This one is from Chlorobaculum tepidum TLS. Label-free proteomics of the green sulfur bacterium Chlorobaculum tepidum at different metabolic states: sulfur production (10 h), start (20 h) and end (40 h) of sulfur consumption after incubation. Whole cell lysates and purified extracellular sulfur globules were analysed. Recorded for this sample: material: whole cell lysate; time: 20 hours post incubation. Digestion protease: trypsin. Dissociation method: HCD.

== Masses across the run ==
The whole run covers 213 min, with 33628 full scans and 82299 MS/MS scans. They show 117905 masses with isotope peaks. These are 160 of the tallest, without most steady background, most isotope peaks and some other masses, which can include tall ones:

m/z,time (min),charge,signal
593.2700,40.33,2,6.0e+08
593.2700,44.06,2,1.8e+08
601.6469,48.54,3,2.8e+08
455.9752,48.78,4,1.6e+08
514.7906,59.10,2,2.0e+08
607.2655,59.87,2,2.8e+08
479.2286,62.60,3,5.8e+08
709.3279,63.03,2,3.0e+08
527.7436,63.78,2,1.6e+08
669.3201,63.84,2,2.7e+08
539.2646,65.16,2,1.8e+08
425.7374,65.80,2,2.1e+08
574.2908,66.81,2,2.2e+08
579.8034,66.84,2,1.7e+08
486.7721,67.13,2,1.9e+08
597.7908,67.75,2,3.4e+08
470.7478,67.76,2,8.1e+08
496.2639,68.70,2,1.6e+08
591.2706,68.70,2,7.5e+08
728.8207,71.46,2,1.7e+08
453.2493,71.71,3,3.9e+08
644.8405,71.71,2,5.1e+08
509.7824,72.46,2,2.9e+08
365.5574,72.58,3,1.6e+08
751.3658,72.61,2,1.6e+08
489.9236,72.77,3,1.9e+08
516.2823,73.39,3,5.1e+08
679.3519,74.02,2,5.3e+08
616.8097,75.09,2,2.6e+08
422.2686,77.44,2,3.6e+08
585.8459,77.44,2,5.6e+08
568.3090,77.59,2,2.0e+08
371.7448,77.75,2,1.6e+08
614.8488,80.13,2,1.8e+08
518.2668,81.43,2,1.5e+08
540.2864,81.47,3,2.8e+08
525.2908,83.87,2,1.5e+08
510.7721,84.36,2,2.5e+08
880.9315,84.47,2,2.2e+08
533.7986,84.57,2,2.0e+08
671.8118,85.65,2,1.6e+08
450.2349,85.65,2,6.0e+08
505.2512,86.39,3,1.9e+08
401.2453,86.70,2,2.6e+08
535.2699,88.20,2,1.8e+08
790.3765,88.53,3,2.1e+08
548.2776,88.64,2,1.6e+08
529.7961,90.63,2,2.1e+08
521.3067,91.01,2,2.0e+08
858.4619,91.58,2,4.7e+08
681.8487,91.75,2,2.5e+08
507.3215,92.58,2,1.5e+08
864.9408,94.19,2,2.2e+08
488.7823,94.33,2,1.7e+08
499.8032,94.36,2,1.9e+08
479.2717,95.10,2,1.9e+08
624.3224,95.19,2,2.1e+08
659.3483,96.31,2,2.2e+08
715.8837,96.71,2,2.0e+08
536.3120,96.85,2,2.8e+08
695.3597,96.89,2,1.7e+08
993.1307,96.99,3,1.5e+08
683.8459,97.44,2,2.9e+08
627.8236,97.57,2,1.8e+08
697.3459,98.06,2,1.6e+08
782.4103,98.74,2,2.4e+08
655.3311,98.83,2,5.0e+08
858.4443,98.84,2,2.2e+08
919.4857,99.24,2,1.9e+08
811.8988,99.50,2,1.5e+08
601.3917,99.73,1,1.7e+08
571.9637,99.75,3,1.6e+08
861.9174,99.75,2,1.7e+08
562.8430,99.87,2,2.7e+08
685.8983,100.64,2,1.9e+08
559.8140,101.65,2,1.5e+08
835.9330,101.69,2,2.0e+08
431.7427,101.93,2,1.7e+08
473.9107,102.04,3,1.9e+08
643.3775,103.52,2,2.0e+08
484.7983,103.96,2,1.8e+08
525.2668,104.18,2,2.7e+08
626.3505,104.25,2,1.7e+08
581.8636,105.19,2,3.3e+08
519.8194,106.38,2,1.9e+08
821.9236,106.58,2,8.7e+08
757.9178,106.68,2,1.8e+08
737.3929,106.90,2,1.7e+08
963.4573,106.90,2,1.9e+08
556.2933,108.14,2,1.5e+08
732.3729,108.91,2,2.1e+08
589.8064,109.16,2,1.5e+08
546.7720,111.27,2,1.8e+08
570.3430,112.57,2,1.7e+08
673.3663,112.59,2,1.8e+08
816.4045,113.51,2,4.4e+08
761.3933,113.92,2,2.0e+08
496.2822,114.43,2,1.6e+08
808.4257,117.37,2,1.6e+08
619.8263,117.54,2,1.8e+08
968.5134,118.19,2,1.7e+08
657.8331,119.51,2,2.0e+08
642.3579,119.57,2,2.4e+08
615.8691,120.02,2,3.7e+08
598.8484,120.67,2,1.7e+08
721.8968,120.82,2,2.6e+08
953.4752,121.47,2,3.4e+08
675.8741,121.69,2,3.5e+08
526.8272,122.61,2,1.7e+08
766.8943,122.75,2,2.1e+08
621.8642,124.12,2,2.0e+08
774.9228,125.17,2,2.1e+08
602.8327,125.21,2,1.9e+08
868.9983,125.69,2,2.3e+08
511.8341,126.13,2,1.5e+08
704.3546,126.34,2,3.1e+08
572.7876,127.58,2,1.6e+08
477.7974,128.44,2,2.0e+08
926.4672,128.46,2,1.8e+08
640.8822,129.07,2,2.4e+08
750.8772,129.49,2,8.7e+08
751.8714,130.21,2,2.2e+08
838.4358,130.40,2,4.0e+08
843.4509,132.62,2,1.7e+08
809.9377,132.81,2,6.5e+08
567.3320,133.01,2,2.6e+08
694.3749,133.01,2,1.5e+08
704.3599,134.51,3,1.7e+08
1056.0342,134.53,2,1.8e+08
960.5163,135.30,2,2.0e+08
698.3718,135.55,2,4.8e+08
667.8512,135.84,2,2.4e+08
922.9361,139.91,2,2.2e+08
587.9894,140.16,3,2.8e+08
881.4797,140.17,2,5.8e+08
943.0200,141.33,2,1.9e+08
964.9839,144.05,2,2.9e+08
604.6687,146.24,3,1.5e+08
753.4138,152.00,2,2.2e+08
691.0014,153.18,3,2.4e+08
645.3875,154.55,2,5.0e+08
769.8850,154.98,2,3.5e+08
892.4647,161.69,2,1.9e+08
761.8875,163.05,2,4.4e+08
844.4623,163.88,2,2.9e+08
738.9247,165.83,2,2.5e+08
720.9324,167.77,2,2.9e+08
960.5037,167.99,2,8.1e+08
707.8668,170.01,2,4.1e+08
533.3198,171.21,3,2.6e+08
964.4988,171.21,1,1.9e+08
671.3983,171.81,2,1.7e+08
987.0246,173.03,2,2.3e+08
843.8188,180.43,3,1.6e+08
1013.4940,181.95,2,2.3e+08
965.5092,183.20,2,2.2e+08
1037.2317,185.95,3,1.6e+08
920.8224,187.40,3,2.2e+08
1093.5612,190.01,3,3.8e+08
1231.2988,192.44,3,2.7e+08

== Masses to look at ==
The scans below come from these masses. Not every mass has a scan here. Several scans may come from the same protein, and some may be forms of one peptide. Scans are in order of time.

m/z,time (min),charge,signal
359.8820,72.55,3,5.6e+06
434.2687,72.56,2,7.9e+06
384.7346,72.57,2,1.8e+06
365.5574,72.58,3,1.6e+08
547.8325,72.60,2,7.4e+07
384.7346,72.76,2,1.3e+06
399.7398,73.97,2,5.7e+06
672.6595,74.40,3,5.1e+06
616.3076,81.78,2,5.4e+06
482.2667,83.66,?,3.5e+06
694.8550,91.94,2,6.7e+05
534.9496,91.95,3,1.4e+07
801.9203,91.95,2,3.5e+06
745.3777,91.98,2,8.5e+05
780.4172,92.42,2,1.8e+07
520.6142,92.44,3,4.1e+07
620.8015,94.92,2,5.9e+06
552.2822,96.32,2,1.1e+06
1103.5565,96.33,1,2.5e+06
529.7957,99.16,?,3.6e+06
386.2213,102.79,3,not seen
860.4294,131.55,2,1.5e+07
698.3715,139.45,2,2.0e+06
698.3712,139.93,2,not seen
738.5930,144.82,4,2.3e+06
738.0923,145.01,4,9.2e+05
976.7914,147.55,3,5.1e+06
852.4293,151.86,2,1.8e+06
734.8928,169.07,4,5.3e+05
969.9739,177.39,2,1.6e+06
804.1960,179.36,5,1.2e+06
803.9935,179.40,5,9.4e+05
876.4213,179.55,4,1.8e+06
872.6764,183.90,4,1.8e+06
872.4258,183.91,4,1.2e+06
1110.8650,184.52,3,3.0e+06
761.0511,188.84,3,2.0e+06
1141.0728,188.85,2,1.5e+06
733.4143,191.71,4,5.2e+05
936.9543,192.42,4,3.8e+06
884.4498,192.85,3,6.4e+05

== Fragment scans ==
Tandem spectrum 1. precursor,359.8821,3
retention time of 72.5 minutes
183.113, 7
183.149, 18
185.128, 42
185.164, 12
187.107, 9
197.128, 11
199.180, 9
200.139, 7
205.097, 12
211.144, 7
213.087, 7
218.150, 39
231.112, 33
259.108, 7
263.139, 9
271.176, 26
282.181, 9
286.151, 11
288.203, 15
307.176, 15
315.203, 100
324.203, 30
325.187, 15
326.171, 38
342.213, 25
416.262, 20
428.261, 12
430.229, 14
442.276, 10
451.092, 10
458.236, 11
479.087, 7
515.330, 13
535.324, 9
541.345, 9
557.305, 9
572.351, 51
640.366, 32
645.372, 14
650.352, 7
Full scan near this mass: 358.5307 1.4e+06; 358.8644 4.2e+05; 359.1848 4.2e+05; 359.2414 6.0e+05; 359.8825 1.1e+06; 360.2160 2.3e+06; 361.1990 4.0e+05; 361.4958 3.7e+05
Ranked matches:
* LN[Ammonia-loss]VKPLDPAK (confidence 0.65)
Protein: Bacteriochlorophyll a protein (fmoA, Q46393), if the peptide is right
Peaks accounted for: 315.203 = y3+, 218.150 = y2+, 326.171 = internal-PLD, 640.366 = y6+, 325.187 = internal-N[Ammonia-loss]VK, 430.229 = y4+, 282.181 = a3+, 535.324 = b5+, 200.139 = y2-H2O+, 183.113 = a2+

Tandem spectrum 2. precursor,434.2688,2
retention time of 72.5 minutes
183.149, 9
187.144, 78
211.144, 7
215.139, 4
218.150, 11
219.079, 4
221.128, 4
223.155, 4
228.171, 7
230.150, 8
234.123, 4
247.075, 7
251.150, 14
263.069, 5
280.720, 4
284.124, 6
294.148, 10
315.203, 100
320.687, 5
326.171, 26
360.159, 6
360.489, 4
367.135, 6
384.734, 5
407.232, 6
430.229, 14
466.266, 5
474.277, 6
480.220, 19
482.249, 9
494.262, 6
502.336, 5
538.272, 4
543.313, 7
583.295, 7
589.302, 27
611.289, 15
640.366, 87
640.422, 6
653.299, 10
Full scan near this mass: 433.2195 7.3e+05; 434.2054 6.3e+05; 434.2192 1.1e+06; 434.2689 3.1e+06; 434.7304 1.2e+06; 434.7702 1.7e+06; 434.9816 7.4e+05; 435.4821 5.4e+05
Ranked matches:
* VKPLDPAK (confidence 0.99)
Protein: Bacteriochlorophyll a protein (fmoA, Q46393)
Peaks accounted for: 315.203 = y3+, 640.366 = y6+, 326.171 = internal-PLD, 430.229 = y4+, 218.150 = y2+, 543.313 = y5+, 228.171 = b2+, 211.144 = b2-NH3+, 284.124 = internal-DPA, 494.262 = internal-PLDPA, 384.734 = y7++, 320.687 = y6++

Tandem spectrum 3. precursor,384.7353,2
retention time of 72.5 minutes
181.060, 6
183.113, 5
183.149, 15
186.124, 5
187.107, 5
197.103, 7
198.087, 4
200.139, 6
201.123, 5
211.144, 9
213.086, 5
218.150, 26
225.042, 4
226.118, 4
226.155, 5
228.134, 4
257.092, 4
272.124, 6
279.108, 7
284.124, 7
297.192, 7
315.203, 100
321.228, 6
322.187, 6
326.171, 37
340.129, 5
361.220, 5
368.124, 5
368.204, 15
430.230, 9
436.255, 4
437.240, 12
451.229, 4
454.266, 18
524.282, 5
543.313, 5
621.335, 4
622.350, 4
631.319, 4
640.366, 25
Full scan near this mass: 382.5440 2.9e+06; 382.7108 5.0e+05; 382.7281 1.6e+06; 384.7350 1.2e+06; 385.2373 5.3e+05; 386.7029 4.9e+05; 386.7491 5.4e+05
Against scan 2, the neutral mass is about 99.07 Da lighter. The two peak together, so the shorter may have broken off the longer in the ion source. Recurring here: scan 2's y2+, y3+, y4+, y5+ and y6+.
Ranked matches:
* KPLDPAK (confidence 0.99)
Protein: Bacteriochlorophyll a protein (fmoA, Q46393)
Peaks accounted for: 315.203 = y3+, 326.171 = internal-PLD, 218.150 = y2+, 640.366 = y6+, 454.266 = b4+, 183.149 = internal-PL-CO, 437.240 = b4-NH3+, 211.144 = internal-PL, 430.230 = y4+, 297.192 = y3-H2O+, 284.124 = internal-DPA, 200.139 = y2-H2O+, 321.228 = b3-H2O+, 201.123 = y2-NH3+, 226.155 = b2+, 543.313 = y5+, 213.086 = internal-DP, 436.255 = b4-H2O+, 622.350 = b6+

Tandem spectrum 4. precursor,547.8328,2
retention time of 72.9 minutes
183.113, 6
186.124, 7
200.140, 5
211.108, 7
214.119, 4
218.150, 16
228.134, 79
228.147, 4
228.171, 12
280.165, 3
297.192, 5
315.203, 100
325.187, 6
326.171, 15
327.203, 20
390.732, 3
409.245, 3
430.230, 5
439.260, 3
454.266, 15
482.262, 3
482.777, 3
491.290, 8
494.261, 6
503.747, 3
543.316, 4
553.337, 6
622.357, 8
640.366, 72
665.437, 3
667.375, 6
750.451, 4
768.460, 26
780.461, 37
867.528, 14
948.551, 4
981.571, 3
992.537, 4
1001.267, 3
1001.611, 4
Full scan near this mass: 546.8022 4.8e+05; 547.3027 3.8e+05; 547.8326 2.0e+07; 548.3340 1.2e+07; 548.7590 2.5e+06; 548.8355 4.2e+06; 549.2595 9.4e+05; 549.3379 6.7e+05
Relative to scan 2, the neutral mass is about 227.13 Da heavier. Shared peaks include that scan's y2+, y3+, y4+, y5+ and y6+.
Ranked matches:
* LNVKPLDPAK (confidence 0.99)
Protein: Bacteriochlorophyll a protein (fmoA, Q46393)
Peaks accounted for: 315.203 = y3+, 228.134 = b2+, 640.366 = y6+, 780.461 = b7+, 768.460 = y7+, 327.203 = b3+, 218.150 = y2+, 454.266 = internal-KPLD, 326.171 = internal-PLD, 867.528 = y8+, 228.171 = internal-VK, 622.357 = y6-H2O+, 491.290 = y9++, 186.124 = internal-NV-CO, 211.108 = b2-NH3+, 494.261 = internal-PLDPA, 200.140 = a2+, 297.192 = y3-H2O+, 430.230 = y4+, 214.119 = internal-NV, 948.551 = b9+, 750.451 = y7-H2O+, 543.316 = y5+, 482.777 = y9-NH3++, 981.571 = y9+, 665.437 = b6+, 390.732 = b7++, 439.260 = b8++

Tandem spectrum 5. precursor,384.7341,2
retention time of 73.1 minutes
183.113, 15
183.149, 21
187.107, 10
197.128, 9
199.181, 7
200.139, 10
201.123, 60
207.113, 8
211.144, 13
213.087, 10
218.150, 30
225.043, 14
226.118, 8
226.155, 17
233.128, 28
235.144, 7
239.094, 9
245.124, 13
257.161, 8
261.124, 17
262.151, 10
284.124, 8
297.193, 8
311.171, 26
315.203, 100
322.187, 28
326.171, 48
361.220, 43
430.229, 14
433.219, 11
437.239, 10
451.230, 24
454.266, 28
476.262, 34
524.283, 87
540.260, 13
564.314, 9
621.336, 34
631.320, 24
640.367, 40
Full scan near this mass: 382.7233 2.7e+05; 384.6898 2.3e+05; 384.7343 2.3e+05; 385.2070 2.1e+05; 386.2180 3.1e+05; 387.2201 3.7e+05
The same precursor as scan 3. The peaks in common include scan 3's b2+, b4+, y2+, y3+, y4+ and y6+.
Ranked matches:
* KPLDPAK (confidence 0.98)
Protein: Bacteriochlorophyll a protein (fmoA, Q46393)
Peaks accounted for: 315.203 = y3+, 201.123 = y2-NH3+, 326.171 = internal-PLD, 640.367 = y6+, 218.150 = y2+, 454.266 = b4+, 226.155 = b2+, 430.229 = y4+, 437.239 = b4-NH3+, 200.139 = y2-H2O+, 297.193 = y3-H2O+, 284.124 = internal-DPA

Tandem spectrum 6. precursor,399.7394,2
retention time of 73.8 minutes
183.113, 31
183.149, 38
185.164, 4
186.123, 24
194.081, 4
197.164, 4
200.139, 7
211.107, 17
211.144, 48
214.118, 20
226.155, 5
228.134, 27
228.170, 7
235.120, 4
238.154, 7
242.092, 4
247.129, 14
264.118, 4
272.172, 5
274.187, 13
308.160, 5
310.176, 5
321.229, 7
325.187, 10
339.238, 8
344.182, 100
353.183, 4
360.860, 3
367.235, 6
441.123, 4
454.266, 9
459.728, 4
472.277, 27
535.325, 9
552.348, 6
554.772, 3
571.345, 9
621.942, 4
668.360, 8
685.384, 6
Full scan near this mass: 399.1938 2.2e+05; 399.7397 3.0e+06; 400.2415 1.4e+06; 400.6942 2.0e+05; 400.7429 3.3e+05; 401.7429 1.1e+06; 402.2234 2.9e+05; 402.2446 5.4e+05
Compared with scan 4, this peptide measures about 296.19 Da lighter. Recurring here: that scan's b2+. Shifted by that mass: scan 4's y5+ to 247.129 (y2+ here), y6+ to 344.182 (y3+ here), y7+ to 472.277 (y4+ here), y8+ to 571.345 (y5+ here), y9+ to 685.384 (y6+ here).
Ranked matches:
* LNVKPLD (confidence 0.99)
Protein: Bacteriochlorophyll a protein (fmoA, Q46393)
Peaks accounted for: 344.182 = y3+, 211.144 = internal-PL, 183.149 = internal-PL-CO, 228.134 = b2+, 472.277 = y4+, 186.123 = internal-NV-CO, 214.118 = internal-NV, 211.107 = b2-NH3+, 247.129 = y2+, 571.345 = y5+, 535.325 = b5-NH3+, 454.266 = y4-H2O+, 339.238 = internal-KPL, 668.360 = y6-NH3+, 200.139 = a2+, 228.170 = internal-VK, 552.348 = b5+, 685.384 = y6+, 226.155 = internal-KP, 310.176 = b3-NH3+

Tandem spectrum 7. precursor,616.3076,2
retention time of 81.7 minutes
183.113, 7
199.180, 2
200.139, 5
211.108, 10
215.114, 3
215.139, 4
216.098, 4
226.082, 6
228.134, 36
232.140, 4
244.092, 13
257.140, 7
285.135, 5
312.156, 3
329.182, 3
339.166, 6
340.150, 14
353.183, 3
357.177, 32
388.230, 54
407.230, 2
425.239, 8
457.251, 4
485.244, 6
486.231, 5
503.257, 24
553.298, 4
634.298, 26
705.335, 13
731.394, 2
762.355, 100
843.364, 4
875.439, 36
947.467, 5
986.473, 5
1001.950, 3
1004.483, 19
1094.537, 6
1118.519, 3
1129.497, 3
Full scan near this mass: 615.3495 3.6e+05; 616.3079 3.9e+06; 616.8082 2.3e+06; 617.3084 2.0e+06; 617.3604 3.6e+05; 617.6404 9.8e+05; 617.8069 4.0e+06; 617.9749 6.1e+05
Ranked matches: no confident match

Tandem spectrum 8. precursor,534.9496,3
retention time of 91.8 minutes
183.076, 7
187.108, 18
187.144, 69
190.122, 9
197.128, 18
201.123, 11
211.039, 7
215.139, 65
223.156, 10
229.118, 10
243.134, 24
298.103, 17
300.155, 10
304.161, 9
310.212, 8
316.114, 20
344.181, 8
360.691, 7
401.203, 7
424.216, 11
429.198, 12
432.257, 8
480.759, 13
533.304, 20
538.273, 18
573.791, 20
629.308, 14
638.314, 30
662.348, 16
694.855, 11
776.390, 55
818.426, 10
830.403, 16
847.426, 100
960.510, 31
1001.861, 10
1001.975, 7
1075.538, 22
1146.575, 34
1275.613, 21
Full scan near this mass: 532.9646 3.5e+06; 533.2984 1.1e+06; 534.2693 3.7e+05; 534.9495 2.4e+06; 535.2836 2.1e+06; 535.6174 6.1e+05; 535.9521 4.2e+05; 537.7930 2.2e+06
Ranked matches:
* LTIEADIANETKER (confidence 0.99)
Protein: Bacteriochlorophyll a protein (fmoA, Q46393)
Peaks accounted for: 847.426 = y7+, 187.144 = a2+, 215.139 = b2+, 776.390 = y6+, 1146.575 = y10+, 960.510 = y8+, 638.314 = y11++, 243.134 = internal-IE, 1075.538 = y9+, 1275.613 = y11+, 316.114 = internal-EAD, 573.791 = y10++, 533.304 = y4+, 538.273 = y9++, 197.128 = b2-H2O+, 298.103 = internal-EAD-H2O, 830.403 = y7-NH3+, 662.348 = y5+, 629.308 = y11-H2O++, 480.759 = y8++, 429.198 = internal-IEAD, 201.123 = internal-DI-CO, 694.855 = y12++, 424.216 = y7++, 229.118 = internal-DI, 300.155 = internal-ADI, 304.161 = y2+, 432.257 = y3+, 310.212 = b3-H2O+, 344.181 = internal-TIE

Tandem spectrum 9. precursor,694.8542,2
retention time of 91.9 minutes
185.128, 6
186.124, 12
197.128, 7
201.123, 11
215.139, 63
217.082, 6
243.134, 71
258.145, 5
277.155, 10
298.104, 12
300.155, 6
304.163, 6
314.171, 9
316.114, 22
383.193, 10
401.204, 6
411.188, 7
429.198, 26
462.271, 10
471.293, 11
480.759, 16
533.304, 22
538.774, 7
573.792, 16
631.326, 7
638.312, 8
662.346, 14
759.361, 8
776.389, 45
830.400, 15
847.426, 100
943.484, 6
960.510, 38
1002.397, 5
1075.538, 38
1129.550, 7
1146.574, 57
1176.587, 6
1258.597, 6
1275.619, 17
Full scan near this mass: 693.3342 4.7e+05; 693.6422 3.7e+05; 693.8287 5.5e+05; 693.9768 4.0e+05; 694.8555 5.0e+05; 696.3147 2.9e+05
Relative to scan 8, the neutral mass is about 214.13 Da lighter. The two peak together, so the shorter may have broken off the longer in the ion source. Shared peaks include that scan's y7+, y8+, y8++, y9+, y10+, y10++, y11+ and y11++.
Ranked matches:
* IEADIANETKER (confidence 0.99)
Protein: Bacteriochlorophyll a protein (fmoA, Q46393)
Peaks accounted for: 847.426 = y7+, 243.134 = b2+, 215.139 = a2+, 1146.574 = y10+, 776.389 = y6+, 960.510 = y8+, 1075.538 = y9+, 429.198 = b4+, 533.304 = y4+, 316.114 = internal-EAD, 1275.619 = y11+, 573.792 = y10++, 480.759 = y8++, 830.400 = y7-NH3+, 662.346 = y5+, 298.104 = internal-EAD-H2O, 314.171 = b3+, 638.312 = y11++, 759.361 = y6-NH3+, 411.188 = b4-H2O+, 1129.550 = y10-NH3+, 300.155 = internal-ADI, 943.484 = y8-NH3+, 401.204 = a4+, 1258.597 = y11-NH3+, 304.163 = y2+, 185.128 = internal-IA, 258.145 = internal-KE

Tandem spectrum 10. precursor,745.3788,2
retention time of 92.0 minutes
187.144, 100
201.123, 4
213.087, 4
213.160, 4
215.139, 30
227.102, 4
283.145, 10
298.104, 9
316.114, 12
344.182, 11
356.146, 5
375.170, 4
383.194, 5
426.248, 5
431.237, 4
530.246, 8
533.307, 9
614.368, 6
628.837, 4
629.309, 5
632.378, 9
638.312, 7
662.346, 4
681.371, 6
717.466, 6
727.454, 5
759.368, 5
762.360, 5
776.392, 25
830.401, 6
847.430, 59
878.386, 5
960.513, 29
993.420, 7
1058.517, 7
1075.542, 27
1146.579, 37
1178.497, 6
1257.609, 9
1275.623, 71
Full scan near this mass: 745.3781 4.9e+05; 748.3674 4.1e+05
Relative to scan 9, this peptide measures about 101.05 Da heavier. Shared peaks include scan 9's y5+, y6+, y7+, y8+, y9+, y10+, y11+ and y11++. Moved by the same mass: that scan's b2+ to 344.182 (b3+ here), b4+ to 530.246 (b5+ here).
Ranked matches:
* TIEADIANETKER (confidence 0.99)
Protein: Bacteriochlorophyll a protein (fmoA, Q46393)
Peaks accounted for: 187.144 = a2+, 1275.623 = y11+, 847.430 = y7+, 1146.579 = y10+, 215.139 = b2+, 960.513 = y8+, 1075.542 = y9+, 776.392 = y6+, 316.114 = internal-EAD, 344.182 = b3+, 298.104 = internal-EAD-H2O, 1257.609 = y11-H2O+, 533.307 = y4+, 530.246 = b5+, 638.312 = y11++, 830.401 = y7-NH3+, 629.309 = y11-H2O++, 759.368 = y6-NH3+, 662.346 = y5+

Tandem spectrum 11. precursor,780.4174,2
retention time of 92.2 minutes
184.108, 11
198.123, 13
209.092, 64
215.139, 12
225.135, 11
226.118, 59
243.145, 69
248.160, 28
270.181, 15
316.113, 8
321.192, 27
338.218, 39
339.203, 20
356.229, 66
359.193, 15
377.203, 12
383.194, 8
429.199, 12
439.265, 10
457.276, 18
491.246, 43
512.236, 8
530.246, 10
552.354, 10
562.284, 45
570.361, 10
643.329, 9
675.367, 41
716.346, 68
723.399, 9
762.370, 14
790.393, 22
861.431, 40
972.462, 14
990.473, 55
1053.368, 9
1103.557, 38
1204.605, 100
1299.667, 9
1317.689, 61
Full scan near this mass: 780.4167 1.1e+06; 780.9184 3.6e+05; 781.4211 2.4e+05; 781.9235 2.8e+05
Ranked matches:
* NKLTIEADIANETK (confidence 0.99)
Protein: Bacteriochlorophyll a protein (fmoA, Q46393)
Peaks accounted for: 1204.605 = y11+, 243.145 = b2+, 356.229 = b3+, 1317.689 = y12+, 226.118 = b2-NH3+, 990.473 = y9+, 562.284 = y5+, 491.246 = y4+, 675.367 = y6+, 861.431 = y8+, 338.218 = b3-H2O+, 1103.557 = y10+, 248.160 = y2+, 790.393 = y7+, 339.203 = b3-NH3+, 457.276 = b4+, 359.193 = y3-H2O+, 972.462 = y9-H2O+, 377.203 = y3+, 215.139 = internal-LT, 429.199 = internal-IEAD, 225.135 = b2-H2O+, 439.265 = b4-H2O+, 570.361 = b5+, 552.354 = b5-H2O+, 1299.667 = y12-H2O+, 723.399 = y13++, 316.113 = internal-EAD

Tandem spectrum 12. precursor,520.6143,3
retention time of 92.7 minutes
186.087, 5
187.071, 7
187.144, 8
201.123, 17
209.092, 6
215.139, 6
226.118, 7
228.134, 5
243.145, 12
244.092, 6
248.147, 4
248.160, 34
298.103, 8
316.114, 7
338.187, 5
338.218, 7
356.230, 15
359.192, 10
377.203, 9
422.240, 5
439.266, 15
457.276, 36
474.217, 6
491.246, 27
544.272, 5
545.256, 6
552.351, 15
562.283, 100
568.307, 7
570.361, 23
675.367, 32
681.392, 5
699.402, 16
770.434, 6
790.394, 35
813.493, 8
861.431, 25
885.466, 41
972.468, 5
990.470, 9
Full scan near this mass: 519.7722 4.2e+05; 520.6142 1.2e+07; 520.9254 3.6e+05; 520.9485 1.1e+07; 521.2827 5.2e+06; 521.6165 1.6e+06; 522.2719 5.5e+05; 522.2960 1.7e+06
Same neutral mass as scan 11, in a different charge state. Shared peaks include that scan's y2+, y3+, y4+, y5+, y6+, y7+, y8+ and y9+.
Ranked matches:
* NKLTIEADIANETK (confidence 0.99)
Protein: Bacteriochlorophyll a protein (fmoA, Q46393)
Peaks accounted for: 562.283 = y5+, 885.466 = b8+, 457.276 = b4+, 790.394 = y7+, 248.160 = y2+, 675.367 = y6+, 491.246 = y4+, 861.431 = y8+, 570.361 = b5+, 699.402 = b6+, 439.266 = b4-H2O+, 552.351 = b5-H2O+, 356.230 = b3+, 243.145 = b2+, 359.192 = y3-H2O+, 377.203 = y3+, 990.470 = y9+, 187.144 = internal-LT-CO, 298.103 = internal-EAD-H2O, 338.218 = b3-H2O+, 316.114 = internal-EAD, 226.118 = b2-NH3+, 187.071 = internal-AD, 474.217 = y4-NH3+, 215.139 = internal-LT, 545.256 = y5-NH3+, 770.434 = b7+, 244.092 = internal-NE, 972.468 = y9-H2O+, 186.087 = internal-AN, 544.272 = y5-H2O+, 681.392 = b6-H2O+, 338.187 = y6++

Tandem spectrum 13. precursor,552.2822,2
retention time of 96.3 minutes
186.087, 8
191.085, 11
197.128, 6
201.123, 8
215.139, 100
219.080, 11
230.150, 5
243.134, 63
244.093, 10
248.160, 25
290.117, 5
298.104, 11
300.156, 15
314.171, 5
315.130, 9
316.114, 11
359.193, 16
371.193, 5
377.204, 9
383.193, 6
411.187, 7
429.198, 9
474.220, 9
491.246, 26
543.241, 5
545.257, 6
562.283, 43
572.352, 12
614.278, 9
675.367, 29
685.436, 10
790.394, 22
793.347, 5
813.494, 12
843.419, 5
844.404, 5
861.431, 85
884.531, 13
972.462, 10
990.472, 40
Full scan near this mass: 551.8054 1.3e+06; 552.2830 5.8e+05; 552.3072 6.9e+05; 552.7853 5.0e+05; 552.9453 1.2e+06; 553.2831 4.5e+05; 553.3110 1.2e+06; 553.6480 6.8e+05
Compared with scan 9, this peptide measures about 285.14 Da lighter. The peaks in common include that scan's b2+, b3+ and b4+. Moved by the same mass: scan 9's y4+ to 248.160 (y2+ here), y5+ to 377.204 (y3+ here), y6+ to 491.246 (y4+ here), y7+ to 562.283 (y5+ here), y8+ to 675.367 (y6+ here).
Ranked matches:
* IEADIANETK (confidence 0.99)
Protein: Bacteriochlorophyll a protein (fmoA, Q46393)
Peaks accounted for: 215.139 = a2+, 861.431 = y8+, 243.134 = b2+, 562.283 = y5+, 990.472 = y9+, 675.367 = y6+, 491.246 = y4+, 248.160 = y2+, 790.394 = y7+, 359.193 = y3-H2O+, 300.156 = internal-ADI, 298.104 = internal-EAD-H2O, 316.114 = internal-EAD, 244.093 = internal-NE, 972.462 = y9-H2O+, 377.204 = y3+, 474.220 = y4-NH3+, 429.198 = b4+, 315.130 = internal-ANE, 186.087 = internal-AN, 411.187 = b4-H2O+, 545.257 = y5-NH3+, 371.193 = internal-ADIA, 844.404 = y8-NH3+, 843.419 = y8-H2O+, 314.171 = b3+, 230.150 = y2-H2O+

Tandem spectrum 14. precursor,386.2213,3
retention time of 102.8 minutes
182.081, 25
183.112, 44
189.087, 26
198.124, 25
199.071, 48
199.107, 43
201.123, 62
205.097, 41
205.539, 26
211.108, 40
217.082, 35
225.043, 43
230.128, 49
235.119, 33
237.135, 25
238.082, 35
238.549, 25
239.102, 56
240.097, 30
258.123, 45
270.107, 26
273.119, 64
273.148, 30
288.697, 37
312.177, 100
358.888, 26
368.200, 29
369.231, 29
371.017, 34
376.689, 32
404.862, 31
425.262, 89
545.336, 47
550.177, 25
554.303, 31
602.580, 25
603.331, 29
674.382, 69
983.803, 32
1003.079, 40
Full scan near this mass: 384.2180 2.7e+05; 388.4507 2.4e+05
Ranked matches: not identified

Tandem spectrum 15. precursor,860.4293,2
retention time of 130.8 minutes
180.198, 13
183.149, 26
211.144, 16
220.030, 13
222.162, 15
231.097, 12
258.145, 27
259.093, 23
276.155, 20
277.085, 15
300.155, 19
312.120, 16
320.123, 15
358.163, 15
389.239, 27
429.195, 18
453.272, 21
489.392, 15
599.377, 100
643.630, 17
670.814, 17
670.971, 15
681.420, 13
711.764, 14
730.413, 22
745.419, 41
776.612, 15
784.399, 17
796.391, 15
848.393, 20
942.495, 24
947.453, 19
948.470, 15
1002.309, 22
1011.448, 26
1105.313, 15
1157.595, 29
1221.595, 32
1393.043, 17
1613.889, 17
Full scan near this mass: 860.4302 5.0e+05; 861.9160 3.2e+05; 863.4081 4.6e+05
Ranked matches:
* AVEEATLM[Oxidation]EMPLLEK (confidence 0.90)
Protein: MotA/TolQ/ExbB proton channel family protein (CT1586, Q8KC40)
Peaks accounted for: 599.377 = y5+, 389.239 = y3+, 258.145 = y2-H2O+, 942.495 = y8-CH4SO+, 730.413 = y6+, 453.272 = internal-PLLE, 276.155 = y2+, 300.155 = b3+, 429.195 = b4+, 358.163 = internal-VEE

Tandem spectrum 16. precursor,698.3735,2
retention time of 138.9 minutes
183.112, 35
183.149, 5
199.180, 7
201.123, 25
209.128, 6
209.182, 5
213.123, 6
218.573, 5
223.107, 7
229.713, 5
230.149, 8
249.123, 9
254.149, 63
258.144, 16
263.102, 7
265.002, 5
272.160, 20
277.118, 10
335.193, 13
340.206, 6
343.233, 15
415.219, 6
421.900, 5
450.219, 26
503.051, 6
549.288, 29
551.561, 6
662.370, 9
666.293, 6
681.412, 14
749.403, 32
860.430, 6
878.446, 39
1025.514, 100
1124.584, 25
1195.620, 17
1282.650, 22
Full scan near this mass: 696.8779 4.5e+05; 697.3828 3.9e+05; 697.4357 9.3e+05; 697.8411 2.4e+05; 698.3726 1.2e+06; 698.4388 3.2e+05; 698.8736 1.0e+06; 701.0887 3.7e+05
Ranked matches:
* ISAVFESIVDSTK (confidence 0.99)
Protein: Bacteriochlorophyll a protein (fmoA, Q46393)
Peaks accounted for: 1025.514 = y9+, 254.149 = b3-H2O+, 878.446 = y8+, 183.112 = b2-H2O+, 749.403 = y7+, 549.288 = y5+, 450.219 = y4+, 201.123 = b2+, 1124.584 = y10+, 1282.650 = y12+, 272.160 = b3+, 1195.620 = y11+, 258.144 = internal-SAV, 335.193 = y3+, 277.118 = internal-FE, 662.370 = y6+, 249.123 = internal-FE-CO, 230.149 = y2-H2O+, 415.219 = internal-SIVD, 860.430 = y8-H2O+

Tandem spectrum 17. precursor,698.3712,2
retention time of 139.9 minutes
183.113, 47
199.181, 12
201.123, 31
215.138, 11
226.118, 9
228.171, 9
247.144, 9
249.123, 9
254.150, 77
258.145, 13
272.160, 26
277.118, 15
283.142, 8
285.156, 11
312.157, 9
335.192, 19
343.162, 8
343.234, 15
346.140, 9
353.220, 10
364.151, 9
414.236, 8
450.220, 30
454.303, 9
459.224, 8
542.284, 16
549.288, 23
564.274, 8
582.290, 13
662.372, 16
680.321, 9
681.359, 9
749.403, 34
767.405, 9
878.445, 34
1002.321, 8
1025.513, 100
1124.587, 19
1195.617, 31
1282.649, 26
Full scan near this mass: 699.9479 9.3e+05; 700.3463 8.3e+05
The same precursor as scan 16. Shared peaks include scan 16's y5+, y6+, y7+, y8+, y9+, y10+, y11+ and y12+.
Ranked matches:
* ISAVFESIVDSTK (confidence 0.99)
Protein: Bacteriochlorophyll a protein (fmoA, Q46393)
Peaks accounted for: 1025.513 = y9+, 254.150 = b3-H2O+, 183.113 = b2-H2O+, 749.403 = y7+, 878.445 = y8+, 201.123 = b2+, 1195.617 = y11+, 450.220 = y4+, 1282.649 = y12+, 272.160 = b3+, 549.288 = y5+, 1124.587 = y10+, 335.192 = y3+, 662.372 = y6+, 277.118 = internal-FE, 258.145 = internal-SAV, 353.220 = b4-H2O+, 364.151 = internal-FES, 346.140 = internal-FES-H2O, 249.123 = internal-FE-CO, 247.144 = internal-VF

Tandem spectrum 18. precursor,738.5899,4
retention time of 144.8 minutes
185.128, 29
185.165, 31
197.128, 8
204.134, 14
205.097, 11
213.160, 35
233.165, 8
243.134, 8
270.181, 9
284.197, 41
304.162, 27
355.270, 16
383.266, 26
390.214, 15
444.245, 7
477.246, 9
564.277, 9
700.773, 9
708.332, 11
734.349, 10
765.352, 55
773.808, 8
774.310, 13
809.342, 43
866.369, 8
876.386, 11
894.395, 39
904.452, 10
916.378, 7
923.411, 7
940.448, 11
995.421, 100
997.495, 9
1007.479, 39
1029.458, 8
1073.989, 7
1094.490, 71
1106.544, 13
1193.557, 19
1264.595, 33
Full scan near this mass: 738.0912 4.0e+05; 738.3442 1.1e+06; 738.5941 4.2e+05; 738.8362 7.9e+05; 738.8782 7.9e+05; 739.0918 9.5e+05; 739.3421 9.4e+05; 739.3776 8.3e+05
Ranked matches:
* ALFGSNDVTTAHSDYEIVLEGGSSSWGK, carrying an aluminium ion in place of three protons (+23.958 Da) at an undetermined site (confidence 0.40)
Protein: Bacteriochlorophyll a protein (fmoA, Q46393), if the peptide is right
Peaks accounted for: 765.352 = y8+, 894.395 = y9+, 1007.479 = y10+, 185.128 = b2+, 390.214 = y3+, 204.134 = y2+, 1106.544 = y11+, 708.332 = y7+, 876.386 = y9-H2O+, 477.246 = y4+, 564.277 = y5+

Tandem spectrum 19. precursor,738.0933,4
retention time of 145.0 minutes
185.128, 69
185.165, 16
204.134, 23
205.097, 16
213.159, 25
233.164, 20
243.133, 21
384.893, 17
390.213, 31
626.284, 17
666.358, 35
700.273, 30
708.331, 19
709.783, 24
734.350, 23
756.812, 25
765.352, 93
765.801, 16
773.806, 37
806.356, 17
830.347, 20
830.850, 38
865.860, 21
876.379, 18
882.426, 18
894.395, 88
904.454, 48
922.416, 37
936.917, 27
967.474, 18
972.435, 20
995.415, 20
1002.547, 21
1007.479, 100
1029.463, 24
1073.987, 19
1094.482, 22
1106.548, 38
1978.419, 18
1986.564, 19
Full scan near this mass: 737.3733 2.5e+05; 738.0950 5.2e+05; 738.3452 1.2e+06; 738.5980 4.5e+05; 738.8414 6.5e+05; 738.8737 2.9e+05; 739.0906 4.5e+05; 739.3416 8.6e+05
Ranked matches:
* ALFGSNDVTTAHSDYEIVLEGGSSSWGK plus a sodium ion in place of a proton (+21.982 Da), site not determined (confidence 0.40)
Protein: Bacteriochlorophyll a protein (fmoA, Q46393), if the peptide is right
Peaks accounted for: 1007.479 = y10+, 765.352 = y8+, 894.395 = y9+, 185.128 = b2+, 1106.548 = y11+, 922.416 = b17++, 390.213 = y3+, 936.917 = y17++, 213.159 = internal-IV, 204.134 = y2+, 865.860 = b16++, 243.133 = internal-EI, 972.435 = y18++, 708.331 = y7+, 876.379 = y9-H2O+, 205.097 = internal-FG, 185.165 = internal-IV-CO

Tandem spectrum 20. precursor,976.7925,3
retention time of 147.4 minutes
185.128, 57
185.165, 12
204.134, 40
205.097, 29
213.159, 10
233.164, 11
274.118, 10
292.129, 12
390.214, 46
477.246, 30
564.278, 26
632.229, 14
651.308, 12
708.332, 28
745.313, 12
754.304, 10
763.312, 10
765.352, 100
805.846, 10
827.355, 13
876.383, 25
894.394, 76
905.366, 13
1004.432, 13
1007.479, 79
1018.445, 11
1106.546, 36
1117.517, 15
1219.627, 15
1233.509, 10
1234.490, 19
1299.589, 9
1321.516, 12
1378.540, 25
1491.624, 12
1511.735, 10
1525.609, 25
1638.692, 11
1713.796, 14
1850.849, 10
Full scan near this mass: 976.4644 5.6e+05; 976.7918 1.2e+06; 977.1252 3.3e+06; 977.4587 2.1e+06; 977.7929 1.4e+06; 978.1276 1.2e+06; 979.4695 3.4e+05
Ranked matches:
* ALFGSNDVTTAHSDYEIVLEGGSSSWGK at M+1 (confidence 0.65)
* ALFGSN[Deamidated]DVTTAHSDYEIVLEGGSSSWGK (confidence 0.20)
The 1 Da shift has two readings: isotope or deamidation.
Protein: Bacteriochlorophyll a protein (fmoA, Q46393)
Fragments explained for the leading candidate: 765.352 = y8+, 1007.479 = y10+, 894.394 = y9+, 185.128 = b2+, 390.214 = y3+, 204.134 = y2+, 1106.546 = y11+, 477.246 = y4+, 205.097 = internal-FG, 708.332 = y7+, 564.278 = y5+, 876.383 = y9-H2O+, 1219.627 = y12+, 1713.796 = y16+, 292.129 = internal-FGS, 651.308 = y6+, 185.165 = internal-IV-CO, 1511.735 = y14+, 274.118 = internal-SW, 1850.849 = y17+, 213.159 = internal-IV

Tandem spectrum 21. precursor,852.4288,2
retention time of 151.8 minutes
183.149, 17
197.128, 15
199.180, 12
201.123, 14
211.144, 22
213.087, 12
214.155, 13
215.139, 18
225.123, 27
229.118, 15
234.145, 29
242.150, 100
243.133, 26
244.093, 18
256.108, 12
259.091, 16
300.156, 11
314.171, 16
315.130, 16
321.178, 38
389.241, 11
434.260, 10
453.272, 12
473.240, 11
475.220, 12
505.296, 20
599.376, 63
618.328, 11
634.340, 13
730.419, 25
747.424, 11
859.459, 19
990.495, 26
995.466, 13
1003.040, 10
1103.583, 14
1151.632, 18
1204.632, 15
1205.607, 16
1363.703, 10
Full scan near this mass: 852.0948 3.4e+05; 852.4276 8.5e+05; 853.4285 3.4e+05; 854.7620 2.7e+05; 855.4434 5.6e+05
Compared with scan 15, the neutral mass is about 16.00 Da lighter. Recurring here: scan 15's b3+, y3+, y5+ and y6+.
Ranked matches:
* AVEEATLMEMPLLEK (confidence 0.90)
Protein: MotA/TolQ/ExbB proton channel family protein (CT1586, Q8KC40)
Peaks accounted for: 599.376 = y5+, 990.495 = y8+, 730.419 = y6+, 859.459 = y7+, 1204.632 = y10+, 1103.583 = y9+, 453.272 = internal-PLLE, 475.220 = internal-TLME, 389.241 = y3+, 300.156 = b3+

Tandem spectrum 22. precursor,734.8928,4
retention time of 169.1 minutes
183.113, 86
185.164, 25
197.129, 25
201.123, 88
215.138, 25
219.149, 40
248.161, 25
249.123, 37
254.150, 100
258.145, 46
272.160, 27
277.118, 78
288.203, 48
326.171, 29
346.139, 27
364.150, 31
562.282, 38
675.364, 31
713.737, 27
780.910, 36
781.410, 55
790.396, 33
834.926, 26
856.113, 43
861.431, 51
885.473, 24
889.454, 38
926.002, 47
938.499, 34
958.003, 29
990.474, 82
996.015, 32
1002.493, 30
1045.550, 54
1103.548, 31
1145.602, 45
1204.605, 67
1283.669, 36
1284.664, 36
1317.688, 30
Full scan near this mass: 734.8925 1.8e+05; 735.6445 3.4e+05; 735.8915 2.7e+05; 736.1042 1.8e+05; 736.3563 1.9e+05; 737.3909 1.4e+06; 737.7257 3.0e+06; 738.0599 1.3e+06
Relative to scan 12, this peptide measures about 1376.72 Da heavier. Recurring here: scan 12's y2+, y5+, y6+, y7+, y8+ and y9+.
Ranked matches:
* ISAVFESIVDSTKNKLTIEADIANETK (confidence 0.99)
Protein: Bacteriochlorophyll a protein (fmoA, Q46393)
Peaks accounted for: 254.150 = b3-H2O+, 201.123 = b2+, 183.113 = b2-H2O+, 990.474 = y9+, 277.118 = internal-FE, 1204.605 = y11+, 1045.550 = y19++, 861.431 = y8+, 258.145 = internal-SAV, 1145.602 = y21++, 856.113 = y23+++, 562.282 = y5+, 249.123 = internal-FE-CO, 1283.669 = y23++, 938.499 = y17++, 790.396 = y7+, 996.015 = y18++, 675.364 = y6+, 364.150 = internal-FES, 1103.548 = y10+, 1317.688 = y12+, 346.139 = internal-FES-H2O, 272.160 = b3+, 197.129 = internal-LT-H2O, 248.161 = y2+, 215.138 = internal-LT

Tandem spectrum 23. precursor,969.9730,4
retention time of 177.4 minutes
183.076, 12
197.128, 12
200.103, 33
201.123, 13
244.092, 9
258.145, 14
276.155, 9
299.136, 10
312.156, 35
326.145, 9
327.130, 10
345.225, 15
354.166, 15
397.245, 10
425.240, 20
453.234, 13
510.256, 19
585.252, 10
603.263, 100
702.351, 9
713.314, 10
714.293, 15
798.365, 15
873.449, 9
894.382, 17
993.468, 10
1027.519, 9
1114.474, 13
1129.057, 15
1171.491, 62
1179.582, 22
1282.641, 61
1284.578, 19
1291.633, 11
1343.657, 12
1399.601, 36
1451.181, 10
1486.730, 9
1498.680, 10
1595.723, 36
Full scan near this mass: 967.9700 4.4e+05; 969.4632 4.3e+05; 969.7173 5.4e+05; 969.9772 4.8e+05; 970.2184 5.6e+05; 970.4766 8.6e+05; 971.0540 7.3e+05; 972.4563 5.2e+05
Ranked matches:
* ISVGEGM[Oxidation]VSVGDFSHTFSFEGSVVN[Deamidated]LFYYRSDAVR at M+1 (confidence 0.35)
* ISVGEGM[Oxidation]VSVGDFSHTFSFEGSVVNLFYYRSDAVR at M+2 (confidence 0.20)
The 1 Da shift has two readings: isotope or deamidation.
Protein: Bacteriochlorophyll a protein (fmoA, Q46393), if the peptide is right
Fragments explained for the leading candidate: 1179.582 = y20++, 1129.057 = y19++, 345.225 = y3+, 201.123 = b2+, 1291.633 = y22++, 1451.181 = y25++, 1486.730 = y12-NH3+

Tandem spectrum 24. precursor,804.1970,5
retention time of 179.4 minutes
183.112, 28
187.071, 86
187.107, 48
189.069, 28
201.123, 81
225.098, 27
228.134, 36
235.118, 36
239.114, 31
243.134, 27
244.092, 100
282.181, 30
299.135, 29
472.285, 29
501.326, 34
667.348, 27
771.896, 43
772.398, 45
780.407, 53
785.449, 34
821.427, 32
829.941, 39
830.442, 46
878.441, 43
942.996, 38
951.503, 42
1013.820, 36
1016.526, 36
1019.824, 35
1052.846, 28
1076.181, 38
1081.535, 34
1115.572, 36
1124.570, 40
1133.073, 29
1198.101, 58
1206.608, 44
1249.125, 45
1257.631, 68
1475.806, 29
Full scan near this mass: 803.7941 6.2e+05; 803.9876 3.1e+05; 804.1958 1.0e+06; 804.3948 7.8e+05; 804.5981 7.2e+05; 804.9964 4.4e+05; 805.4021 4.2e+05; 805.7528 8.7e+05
Ranked matches:
* ISVGEGMVSVGDFSHTFSFEGSVVNLFYYRSDAVRR at M+2 (confidence 0.90)
Protein: Bacteriochlorophyll a protein (fmoA, Q46393)
Peaks accounted for: 244.092 = internal-GEG, 187.071 = internal-GE, 201.123 = b2+, 1198.101 = y20-NH3++, 780.407 = y12++, 187.107 = internal-SV, 830.442 = y13++ M+1, 772.398 = y12-NH3++ M+1, 1206.608 = y20++, 771.896 = y12-NH3++, 951.503 = y16++, 1124.570 = y19-NH3++, 829.941 = y13++, 942.996 = y16-NH3++, 228.134 = internal-NL, 501.326 = y4+, 1081.535 = y28+++, 821.427 = y13-NH3++, 239.114 = internal-HT, 282.181 = b3-H2O+, 1133.073 = y19++, 189.069 = internal-GM, 183.112 = b2-H2O+, 225.098 = internal-SH

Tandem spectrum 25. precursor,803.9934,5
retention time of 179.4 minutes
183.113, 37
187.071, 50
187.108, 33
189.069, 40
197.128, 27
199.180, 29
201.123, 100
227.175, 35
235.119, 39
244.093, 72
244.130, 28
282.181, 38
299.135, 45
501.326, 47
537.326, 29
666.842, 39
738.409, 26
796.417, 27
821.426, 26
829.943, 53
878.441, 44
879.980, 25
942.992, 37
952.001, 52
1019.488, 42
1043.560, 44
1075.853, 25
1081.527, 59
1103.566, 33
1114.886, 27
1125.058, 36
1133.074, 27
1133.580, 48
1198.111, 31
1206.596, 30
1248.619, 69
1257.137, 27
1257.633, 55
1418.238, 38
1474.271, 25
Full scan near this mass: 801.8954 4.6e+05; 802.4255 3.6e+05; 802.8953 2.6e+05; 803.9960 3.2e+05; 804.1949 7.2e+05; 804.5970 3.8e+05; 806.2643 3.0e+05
Ranked matches:
* ISVGEGMVSVGDFSHTFSFEGSVVNLFYYRSDAVRR at M+1 (confidence 0.85)
Protein: Bacteriochlorophyll a protein (fmoA, Q46393)
Peaks accounted for: 201.123 = b2+, 244.093 = internal-GEG, 1248.619 = y21-NH3++, 1081.527 = y28+++, 1257.633 = y21++ M+1, 829.943 = y13++, 187.071 = internal-GE, 1133.580 = y19++ M+1, 501.326 = y4+, 1019.488 = y26+++, 189.069 = internal-GM, 666.842 = y10++, 282.181 = b3-H2O+, 183.113 = b2-H2O+, 942.992 = y16-NH3++, 187.108 = internal-SV, 1206.596 = y20++, 244.130 = internal-SVG, 1257.137 = y21++, 1133.074 = y19++, 821.426 = y13-NH3++

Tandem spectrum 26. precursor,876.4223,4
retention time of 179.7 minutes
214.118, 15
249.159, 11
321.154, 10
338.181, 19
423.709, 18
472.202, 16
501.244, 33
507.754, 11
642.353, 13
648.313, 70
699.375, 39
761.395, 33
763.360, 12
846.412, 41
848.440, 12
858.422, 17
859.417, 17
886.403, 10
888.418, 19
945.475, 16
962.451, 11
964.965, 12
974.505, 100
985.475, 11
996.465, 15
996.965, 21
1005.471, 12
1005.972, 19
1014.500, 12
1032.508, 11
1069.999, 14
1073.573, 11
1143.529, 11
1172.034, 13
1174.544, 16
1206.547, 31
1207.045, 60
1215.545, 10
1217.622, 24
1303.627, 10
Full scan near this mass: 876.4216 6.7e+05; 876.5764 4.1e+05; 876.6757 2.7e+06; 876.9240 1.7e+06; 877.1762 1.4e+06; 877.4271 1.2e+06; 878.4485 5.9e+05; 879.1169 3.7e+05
Ranked matches:
* RISVGEGM[Oxidation]VSVGDFSHTFSFEGSVVNLFYYR (confidence 0.99)
Protein: Bacteriochlorophyll a protein (fmoA, Q46393)
Peaks accounted for: 974.505 = y7+, 648.313 = y4+, 1207.045 = b23-NH3++, 846.412 = b8+, 699.375 = b7+, 761.395 = y5+, 501.244 = y3+, 1206.547 = b23-H2O++, 1217.622 = y10+, 996.965 = b19-H2O++ M+1, 1005.972 = b19++ M+1, 338.181 = y2+, 888.418 = b17++, 423.709 = b8++, 945.475 = b9+, 214.118 = internal-VN, 996.465 = b19-H2O++, 1069.999 = b20-H2O++, 642.353 = b6+, 1172.034 = b22++, 1014.500 = b10-H2O+, 1005.471 = b19++, 1032.508 = b10+, 507.754 = b10-H2O++, 1143.529 = b21++, 1073.573 = y8+, 1303.627 = b13+, 1215.545 = b23++, 321.154 = y2-NH3+

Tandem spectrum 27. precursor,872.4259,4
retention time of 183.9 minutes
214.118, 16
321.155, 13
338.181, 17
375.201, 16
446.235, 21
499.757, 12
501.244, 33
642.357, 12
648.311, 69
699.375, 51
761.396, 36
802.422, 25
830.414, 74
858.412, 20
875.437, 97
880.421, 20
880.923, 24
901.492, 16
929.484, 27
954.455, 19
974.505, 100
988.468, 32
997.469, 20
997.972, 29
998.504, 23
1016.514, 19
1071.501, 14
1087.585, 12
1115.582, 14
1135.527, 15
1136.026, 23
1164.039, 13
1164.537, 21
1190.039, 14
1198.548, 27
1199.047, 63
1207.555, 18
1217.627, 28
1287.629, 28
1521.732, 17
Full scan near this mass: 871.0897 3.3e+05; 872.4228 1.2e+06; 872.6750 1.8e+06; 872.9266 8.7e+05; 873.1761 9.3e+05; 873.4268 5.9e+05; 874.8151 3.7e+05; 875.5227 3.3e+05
Relative to scan 26, the neutral mass is about 15.99 Da lighter. The peaks in common include scan 26's b6+, b7+, y2+, y3+, y4+, y5+, y7+ and y10+. Moved by the same mass, divided by the ion's charge: scan 26's b8+ to 830.414, b9+ to 929.484, b10+ to 1016.514, b13+ to 1287.629, b17++ to 880.421.
Ranked matches:
* RISVGEGMVSVGDFSHTFSFEGSVVNLFYYR (confidence 0.99)
Protein: Bacteriochlorophyll a protein (fmoA, Q46393)
Peaks accounted for: 974.505 = y7+, 875.437 = y6+, 830.414 = b8+, 648.311 = y4+, 1199.047 = b23-NH3++, 699.375 = b7+, 761.396 = y5+, 501.244 = y3+, 988.468 = b19-H2O++, 997.972 = b19++ M+1, 1217.627 = y10+, 1287.629 = b13+, 1198.548 = b23-H2O++, 929.484 = b9+, 802.422 = a8+, 880.923 = b17++ M+1, 998.504 = b10-H2O+, 1136.026 = b21++ M+1, 1164.537 = b22++ M+1, 858.412 = y6-NH3+, 997.469 = b19++, 880.421 = b17++, 1016.514 = b10+, 1207.555 = b23++, 338.181 = y2+, 1521.732 = b15+, 214.118 = internal-VN, 901.492 = a9+, 375.201 = internal-NLF, 1135.527 = b21++, 1115.582 = b11+, 1164.039 = b22++, 321.155 = y2-NH3+, 1087.585 = a11+, 642.357 = b6+, 499.757 = b10-H2O++

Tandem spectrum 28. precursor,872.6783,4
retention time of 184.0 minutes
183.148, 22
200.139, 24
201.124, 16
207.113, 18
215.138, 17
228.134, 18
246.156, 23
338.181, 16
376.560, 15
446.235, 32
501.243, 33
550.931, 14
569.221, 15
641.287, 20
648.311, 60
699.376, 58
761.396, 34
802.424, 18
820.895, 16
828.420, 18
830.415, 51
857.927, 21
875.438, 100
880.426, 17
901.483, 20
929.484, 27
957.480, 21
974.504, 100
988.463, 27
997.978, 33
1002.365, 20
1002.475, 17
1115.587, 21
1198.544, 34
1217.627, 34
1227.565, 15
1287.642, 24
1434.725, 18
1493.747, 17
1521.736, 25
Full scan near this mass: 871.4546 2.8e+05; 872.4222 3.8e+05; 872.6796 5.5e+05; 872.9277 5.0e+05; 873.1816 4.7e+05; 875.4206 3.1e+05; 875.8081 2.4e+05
Ranked matches:
* RISVGEGMVSVGDFSHTFSFEGSVVNLFYYR at M+1 (confidence 0.99)
Protein: Bacteriochlorophyll a protein (fmoA, Q46393)
Peaks accounted for: 974.504 = y7+, 875.438 = y6+, 648.311 = y4+, 699.376 = b7+, 830.415 = b8+, 761.396 = y5+, 1198.544 = b23-H2O++, 1217.627 = y10+, 501.243 = y3+, 988.463 = b19-H2O++, 929.484 = b9+, 1521.736 = b15+, 200.139 = internal-NL-CO, 1287.642 = b13+, 957.480 = y7-NH3+, 1115.587 = b11+, 901.483 = a9+, 802.424 = a8+, 228.134 = internal-NL, 880.426 = b17++, 1493.747 = y12+, 820.895 = b16-H2O++, 338.181 = y2+, 201.124 = internal-IS, 1227.565 = y21-NH3++

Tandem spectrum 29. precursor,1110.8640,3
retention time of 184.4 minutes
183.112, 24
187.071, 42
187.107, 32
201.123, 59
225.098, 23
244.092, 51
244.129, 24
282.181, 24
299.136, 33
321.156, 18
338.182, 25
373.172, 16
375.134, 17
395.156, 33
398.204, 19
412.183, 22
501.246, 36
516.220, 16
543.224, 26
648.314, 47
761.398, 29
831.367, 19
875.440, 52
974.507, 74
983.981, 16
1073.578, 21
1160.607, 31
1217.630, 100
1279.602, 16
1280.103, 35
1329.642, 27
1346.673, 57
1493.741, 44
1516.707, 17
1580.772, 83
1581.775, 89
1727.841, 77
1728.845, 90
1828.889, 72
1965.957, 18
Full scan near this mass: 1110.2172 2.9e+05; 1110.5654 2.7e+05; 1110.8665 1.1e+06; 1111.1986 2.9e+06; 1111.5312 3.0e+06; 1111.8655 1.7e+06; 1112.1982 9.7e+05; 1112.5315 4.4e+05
Relative to scan 27, this peptide measures about 156.10 Da lighter. The peaks in common include that scan's y2+, y3+, y4+, y5+, y6+, y7+ and y10+.
Ranked matches:
* ISVGEGMVSVGDFSHTFSFEGSVVNLFYYR (confidence 0.99)
Protein: Bacteriochlorophyll a protein (fmoA, Q46393)
Peaks accounted for: 1217.630 = y10+, 1728.845 = y14+ M+1, 1581.775 = y13+ M+1, 1580.772 = y13+, 1727.841 = y14+, 974.507 = y7+, 1828.889 = y15+, 201.123 = b2+, 1346.673 = y11+, 875.440 = y6+, 244.092 = internal-GEG, 648.314 = y4+, 1493.741 = y12+, 187.071 = internal-GE, 501.246 = y3+, 1280.103 = y22++ M+1, 187.107 = internal-SV, 1160.607 = y9+, 761.398 = y5+, 1329.642 = y11-NH3+, 338.182 = y2+, 183.112 = b2-H2O+, 282.181 = b3-H2O+, 244.129 = internal-SVG, 225.098 = internal-SH, 1073.578 = y8+, 1965.957 = y16+, 321.156 = y2-NH3+, 375.134 = internal-GEGM, 373.172 = internal-SVGE, 1279.602 = y22++

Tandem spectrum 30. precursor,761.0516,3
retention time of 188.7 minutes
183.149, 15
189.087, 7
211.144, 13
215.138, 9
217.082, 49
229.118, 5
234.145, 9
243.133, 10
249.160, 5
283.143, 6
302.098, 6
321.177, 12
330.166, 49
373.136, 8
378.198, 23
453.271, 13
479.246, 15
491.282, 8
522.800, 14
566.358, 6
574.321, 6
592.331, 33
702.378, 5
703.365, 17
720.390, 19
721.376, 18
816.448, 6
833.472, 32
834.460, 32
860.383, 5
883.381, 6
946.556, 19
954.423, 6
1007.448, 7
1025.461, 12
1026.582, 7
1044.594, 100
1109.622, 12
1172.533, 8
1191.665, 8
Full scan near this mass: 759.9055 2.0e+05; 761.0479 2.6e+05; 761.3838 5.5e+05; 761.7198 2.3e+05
Ranked matches:
* FSYQIDEAAFYIIQTLGSSK (confidence 0.99)
Protein: MotA/TolQ/ExbB proton channel family protein (CT1586, Q8KC40)
Peaks accounted for: 592.331 = y6+, 833.472 = y8+, 378.198 = y4+, 946.556 = y9+, 720.390 = y7+, 703.365 = y7-NH3+, 1025.461 = b9+, 1109.622 = y10+, 321.177 = y3+, 234.145 = y2+, 491.282 = y5+, 1172.533 = b10+, 1007.448 = b9-H2O+, 954.423 = b8+, 883.381 = b7+, 574.321 = y6-H2O+, 816.448 = y8-NH3+, 702.378 = y7-H2O+

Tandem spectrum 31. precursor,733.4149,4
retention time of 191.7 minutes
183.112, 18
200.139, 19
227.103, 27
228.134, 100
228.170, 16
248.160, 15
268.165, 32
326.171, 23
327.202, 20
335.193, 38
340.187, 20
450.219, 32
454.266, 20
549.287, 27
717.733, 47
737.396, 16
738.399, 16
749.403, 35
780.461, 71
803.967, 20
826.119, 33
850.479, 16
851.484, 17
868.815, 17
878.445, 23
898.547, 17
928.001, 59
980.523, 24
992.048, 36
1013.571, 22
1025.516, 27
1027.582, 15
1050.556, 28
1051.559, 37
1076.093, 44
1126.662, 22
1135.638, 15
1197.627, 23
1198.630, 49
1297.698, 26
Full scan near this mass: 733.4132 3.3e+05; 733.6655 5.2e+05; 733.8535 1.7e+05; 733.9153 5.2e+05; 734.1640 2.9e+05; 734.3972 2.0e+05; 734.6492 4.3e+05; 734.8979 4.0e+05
Compared with scan 16, this peptide measures about 1534.90 Da heavier. Shared peaks include scan 16's y3+, y4+, y5+, y7+, y8+ and y9+.
Ranked matches:
* LNVKPLDPAKGFVRISAVFESIVDSTK (confidence 0.99)
Protein: Bacteriochlorophyll a protein (fmoA, Q46393)
Peaks accounted for: 228.134 = b2+, 780.461 = b7+, 928.001 = y17++, 717.733 = y20+++, 1076.093 = y20++, 335.193 = y3+, 992.048 = y18++, 749.403 = y7+, 826.119 = y23+++, 268.165 = b5-NH3++, 450.219 = y4+, 549.287 = y5+, 1025.516 = y9+, 878.445 = y8+, 326.171 = internal-PLD, 454.266 = internal-KPLD, 327.202 = b3+, 200.139 = a2+, 868.815 = y24+++, 228.170 = internal-VK, 248.160 = y2+

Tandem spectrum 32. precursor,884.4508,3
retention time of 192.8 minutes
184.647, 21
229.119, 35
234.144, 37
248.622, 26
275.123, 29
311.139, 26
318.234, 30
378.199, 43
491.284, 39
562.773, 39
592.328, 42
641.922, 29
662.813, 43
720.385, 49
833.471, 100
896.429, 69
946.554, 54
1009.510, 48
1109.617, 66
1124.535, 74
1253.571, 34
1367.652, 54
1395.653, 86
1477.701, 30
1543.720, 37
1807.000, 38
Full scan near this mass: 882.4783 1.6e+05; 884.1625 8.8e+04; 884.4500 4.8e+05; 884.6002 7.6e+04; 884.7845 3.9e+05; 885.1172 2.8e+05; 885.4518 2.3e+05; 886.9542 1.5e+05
Compared with scan 30, the neutral mass is about 370.20 Da heavier. The peaks in common include that scan's y2+, y4+, y5+, y6+, y7+, y8+, y9+ and y10+. Shifted by that mass: that scan's b7+ to 1253.571 (b10+ here), b9+ to 1395.653 (b12+ here).
Ranked matches:
* VDRFSYQIDEAAFYIIQTLGSSK (confidence 0.99)
Protein: MotA/TolQ/ExbB proton channel family protein (CT1586, Q8KC40)
Peaks accounted for: 833.471 = y8+, 1395.653 = b12+, 1124.535 = b9+, 896.429 = b7+, 1109.617 = y10+, 1367.652 = a12+, 946.554 = y9+, 720.385 = y7+, 1009.510 = b8+, 662.813 = b11++, 378.199 = y4+, 592.328 = y6+, 562.773 = b9++, 491.284 = y5+, 234.144 = y2+, 229.119 = internal-ID, 1253.571 = b10+, 311.139 = internal-FY

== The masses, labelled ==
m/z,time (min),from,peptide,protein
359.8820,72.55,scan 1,LN[Ammonia-loss]VKPLDPAK (uncertain),"fmoA, if the peptide is right"
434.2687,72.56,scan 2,VKPLDPAK,fmoA
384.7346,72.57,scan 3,KPLDPAK,fmoA
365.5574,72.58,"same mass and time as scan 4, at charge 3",LNVKPLDPAK,fmoA
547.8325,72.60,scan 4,LNVKPLDPAK,fmoA
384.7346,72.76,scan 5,KPLDPAK,fmoA
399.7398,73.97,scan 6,LNVKPLD,fmoA
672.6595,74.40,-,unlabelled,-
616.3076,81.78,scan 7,unlabelled,-
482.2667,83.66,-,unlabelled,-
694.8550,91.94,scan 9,IEADIANETKER,fmoA
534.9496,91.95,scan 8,LTIEADIANETKER,fmoA
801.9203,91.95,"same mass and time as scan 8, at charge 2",LTIEADIANETKER,fmoA
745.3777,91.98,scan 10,TIEADIANETKER,fmoA
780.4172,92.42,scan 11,NKLTIEADIANETK,fmoA
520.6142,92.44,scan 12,NKLTIEADIANETK,fmoA
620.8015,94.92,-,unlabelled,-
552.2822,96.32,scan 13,IEADIANETK,fmoA
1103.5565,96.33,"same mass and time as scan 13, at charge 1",IEADIANETK,fmoA
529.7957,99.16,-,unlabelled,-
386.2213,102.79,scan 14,unlabelled,-
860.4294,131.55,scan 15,AVEEATLM[Oxidation]EMPLLEK,MotA/TolQ/ExbB proton channel family protein (Q8KC40)
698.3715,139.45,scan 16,ISAVFESIVDSTK,fmoA
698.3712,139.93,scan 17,ISAVFESIVDSTK,fmoA
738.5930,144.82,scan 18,ALFGSNDVTTAHSDYEIVLEGGSSSWGK with an aluminium ion in place of three protons (+23.958 Da) (unlocalised) (only a guess),"fmoA, if the peptide is right"
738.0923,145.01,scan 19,"ALFGSNDVTTAHSDYEIVLEGGSSSWGK and a sodium ion in place of a proton (+21.982 Da), position not fixed by the fragments (only a guess)","fmoA, if the peptide is right"
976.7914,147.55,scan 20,ALFGSNDVTTAHSDYEIVLEGGSSSWGK at M+1 (uncertain),fmoA
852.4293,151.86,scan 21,AVEEATLMEMPLLEK,MotA/TolQ/ExbB proton channel family protein (Q8KC40)
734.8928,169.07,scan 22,ISAVFESIVDSTKNKLTIEADIANETK,fmoA
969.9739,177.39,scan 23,ISVGEGM[Oxidation]VSVGDFSHTFSFEGSVVN[Deamidated]LFYYRSDAVR at M+1 (only a guess),"fmoA, if the peptide is right"
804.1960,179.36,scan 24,ISVGEGMVSVGDFSHTFSFEGSVVNLFYYRSDAVRR at M+2,fmoA
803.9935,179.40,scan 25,ISVGEGMVSVGDFSHTFSFEGSVVNLFYYRSDAVRR at M+1,fmoA
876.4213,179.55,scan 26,RISVGEGM[Oxidation]VSVGDFSHTFSFEGSVVNLFYYR,fmoA
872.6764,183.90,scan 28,RISVGEGMVSVGDFSHTFSFEGSVVNLFYYR at M+1,fmoA
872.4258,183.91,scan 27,RISVGEGMVSVGDFSHTFSFEGSVVNLFYYR,fmoA
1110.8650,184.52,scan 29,ISVGEGMVSVGDFSHTFSFEGSVVNLFYYR,fmoA
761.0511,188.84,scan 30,FSYQIDEAAFYIIQTLGSSK,MotA/TolQ/ExbB proton channel family protein (Q8KC40)
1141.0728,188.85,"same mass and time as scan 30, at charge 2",FSYQIDEAAFYIIQTLGSSK,MotA/TolQ/ExbB proton channel family protein (Q8KC40)
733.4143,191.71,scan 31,LNVKPLDPAKGFVRISAVFESIVDSTK,fmoA
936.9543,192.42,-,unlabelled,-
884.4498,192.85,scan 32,VDRFSYQIDEAAFYIIQTLGSSK,MotA/TolQ/ExbB proton channel family protein (Q8KC40)

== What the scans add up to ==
- Scans 2, 3, 4, 5, 6, 8, 9, 10, 11, 12, 13, 16, 17, 20, 22, 24, 25, 26, 27, 28, 29 and 31: 16 peptides of Bacteriochlorophyll a protein (fmoA, Q46393). These scans cover residues 2-29 and 53-132 of its 366 residues. Scans 1, 18, 19 and 23 may belong here too.
- Scans 15, 21, 30 and 32: 3 peptides of MotA/TolQ/ExbB proton channel family protein (CT1586, Q8KC40). These scans cover residues 136-150 and 224-246 of its 247 residues.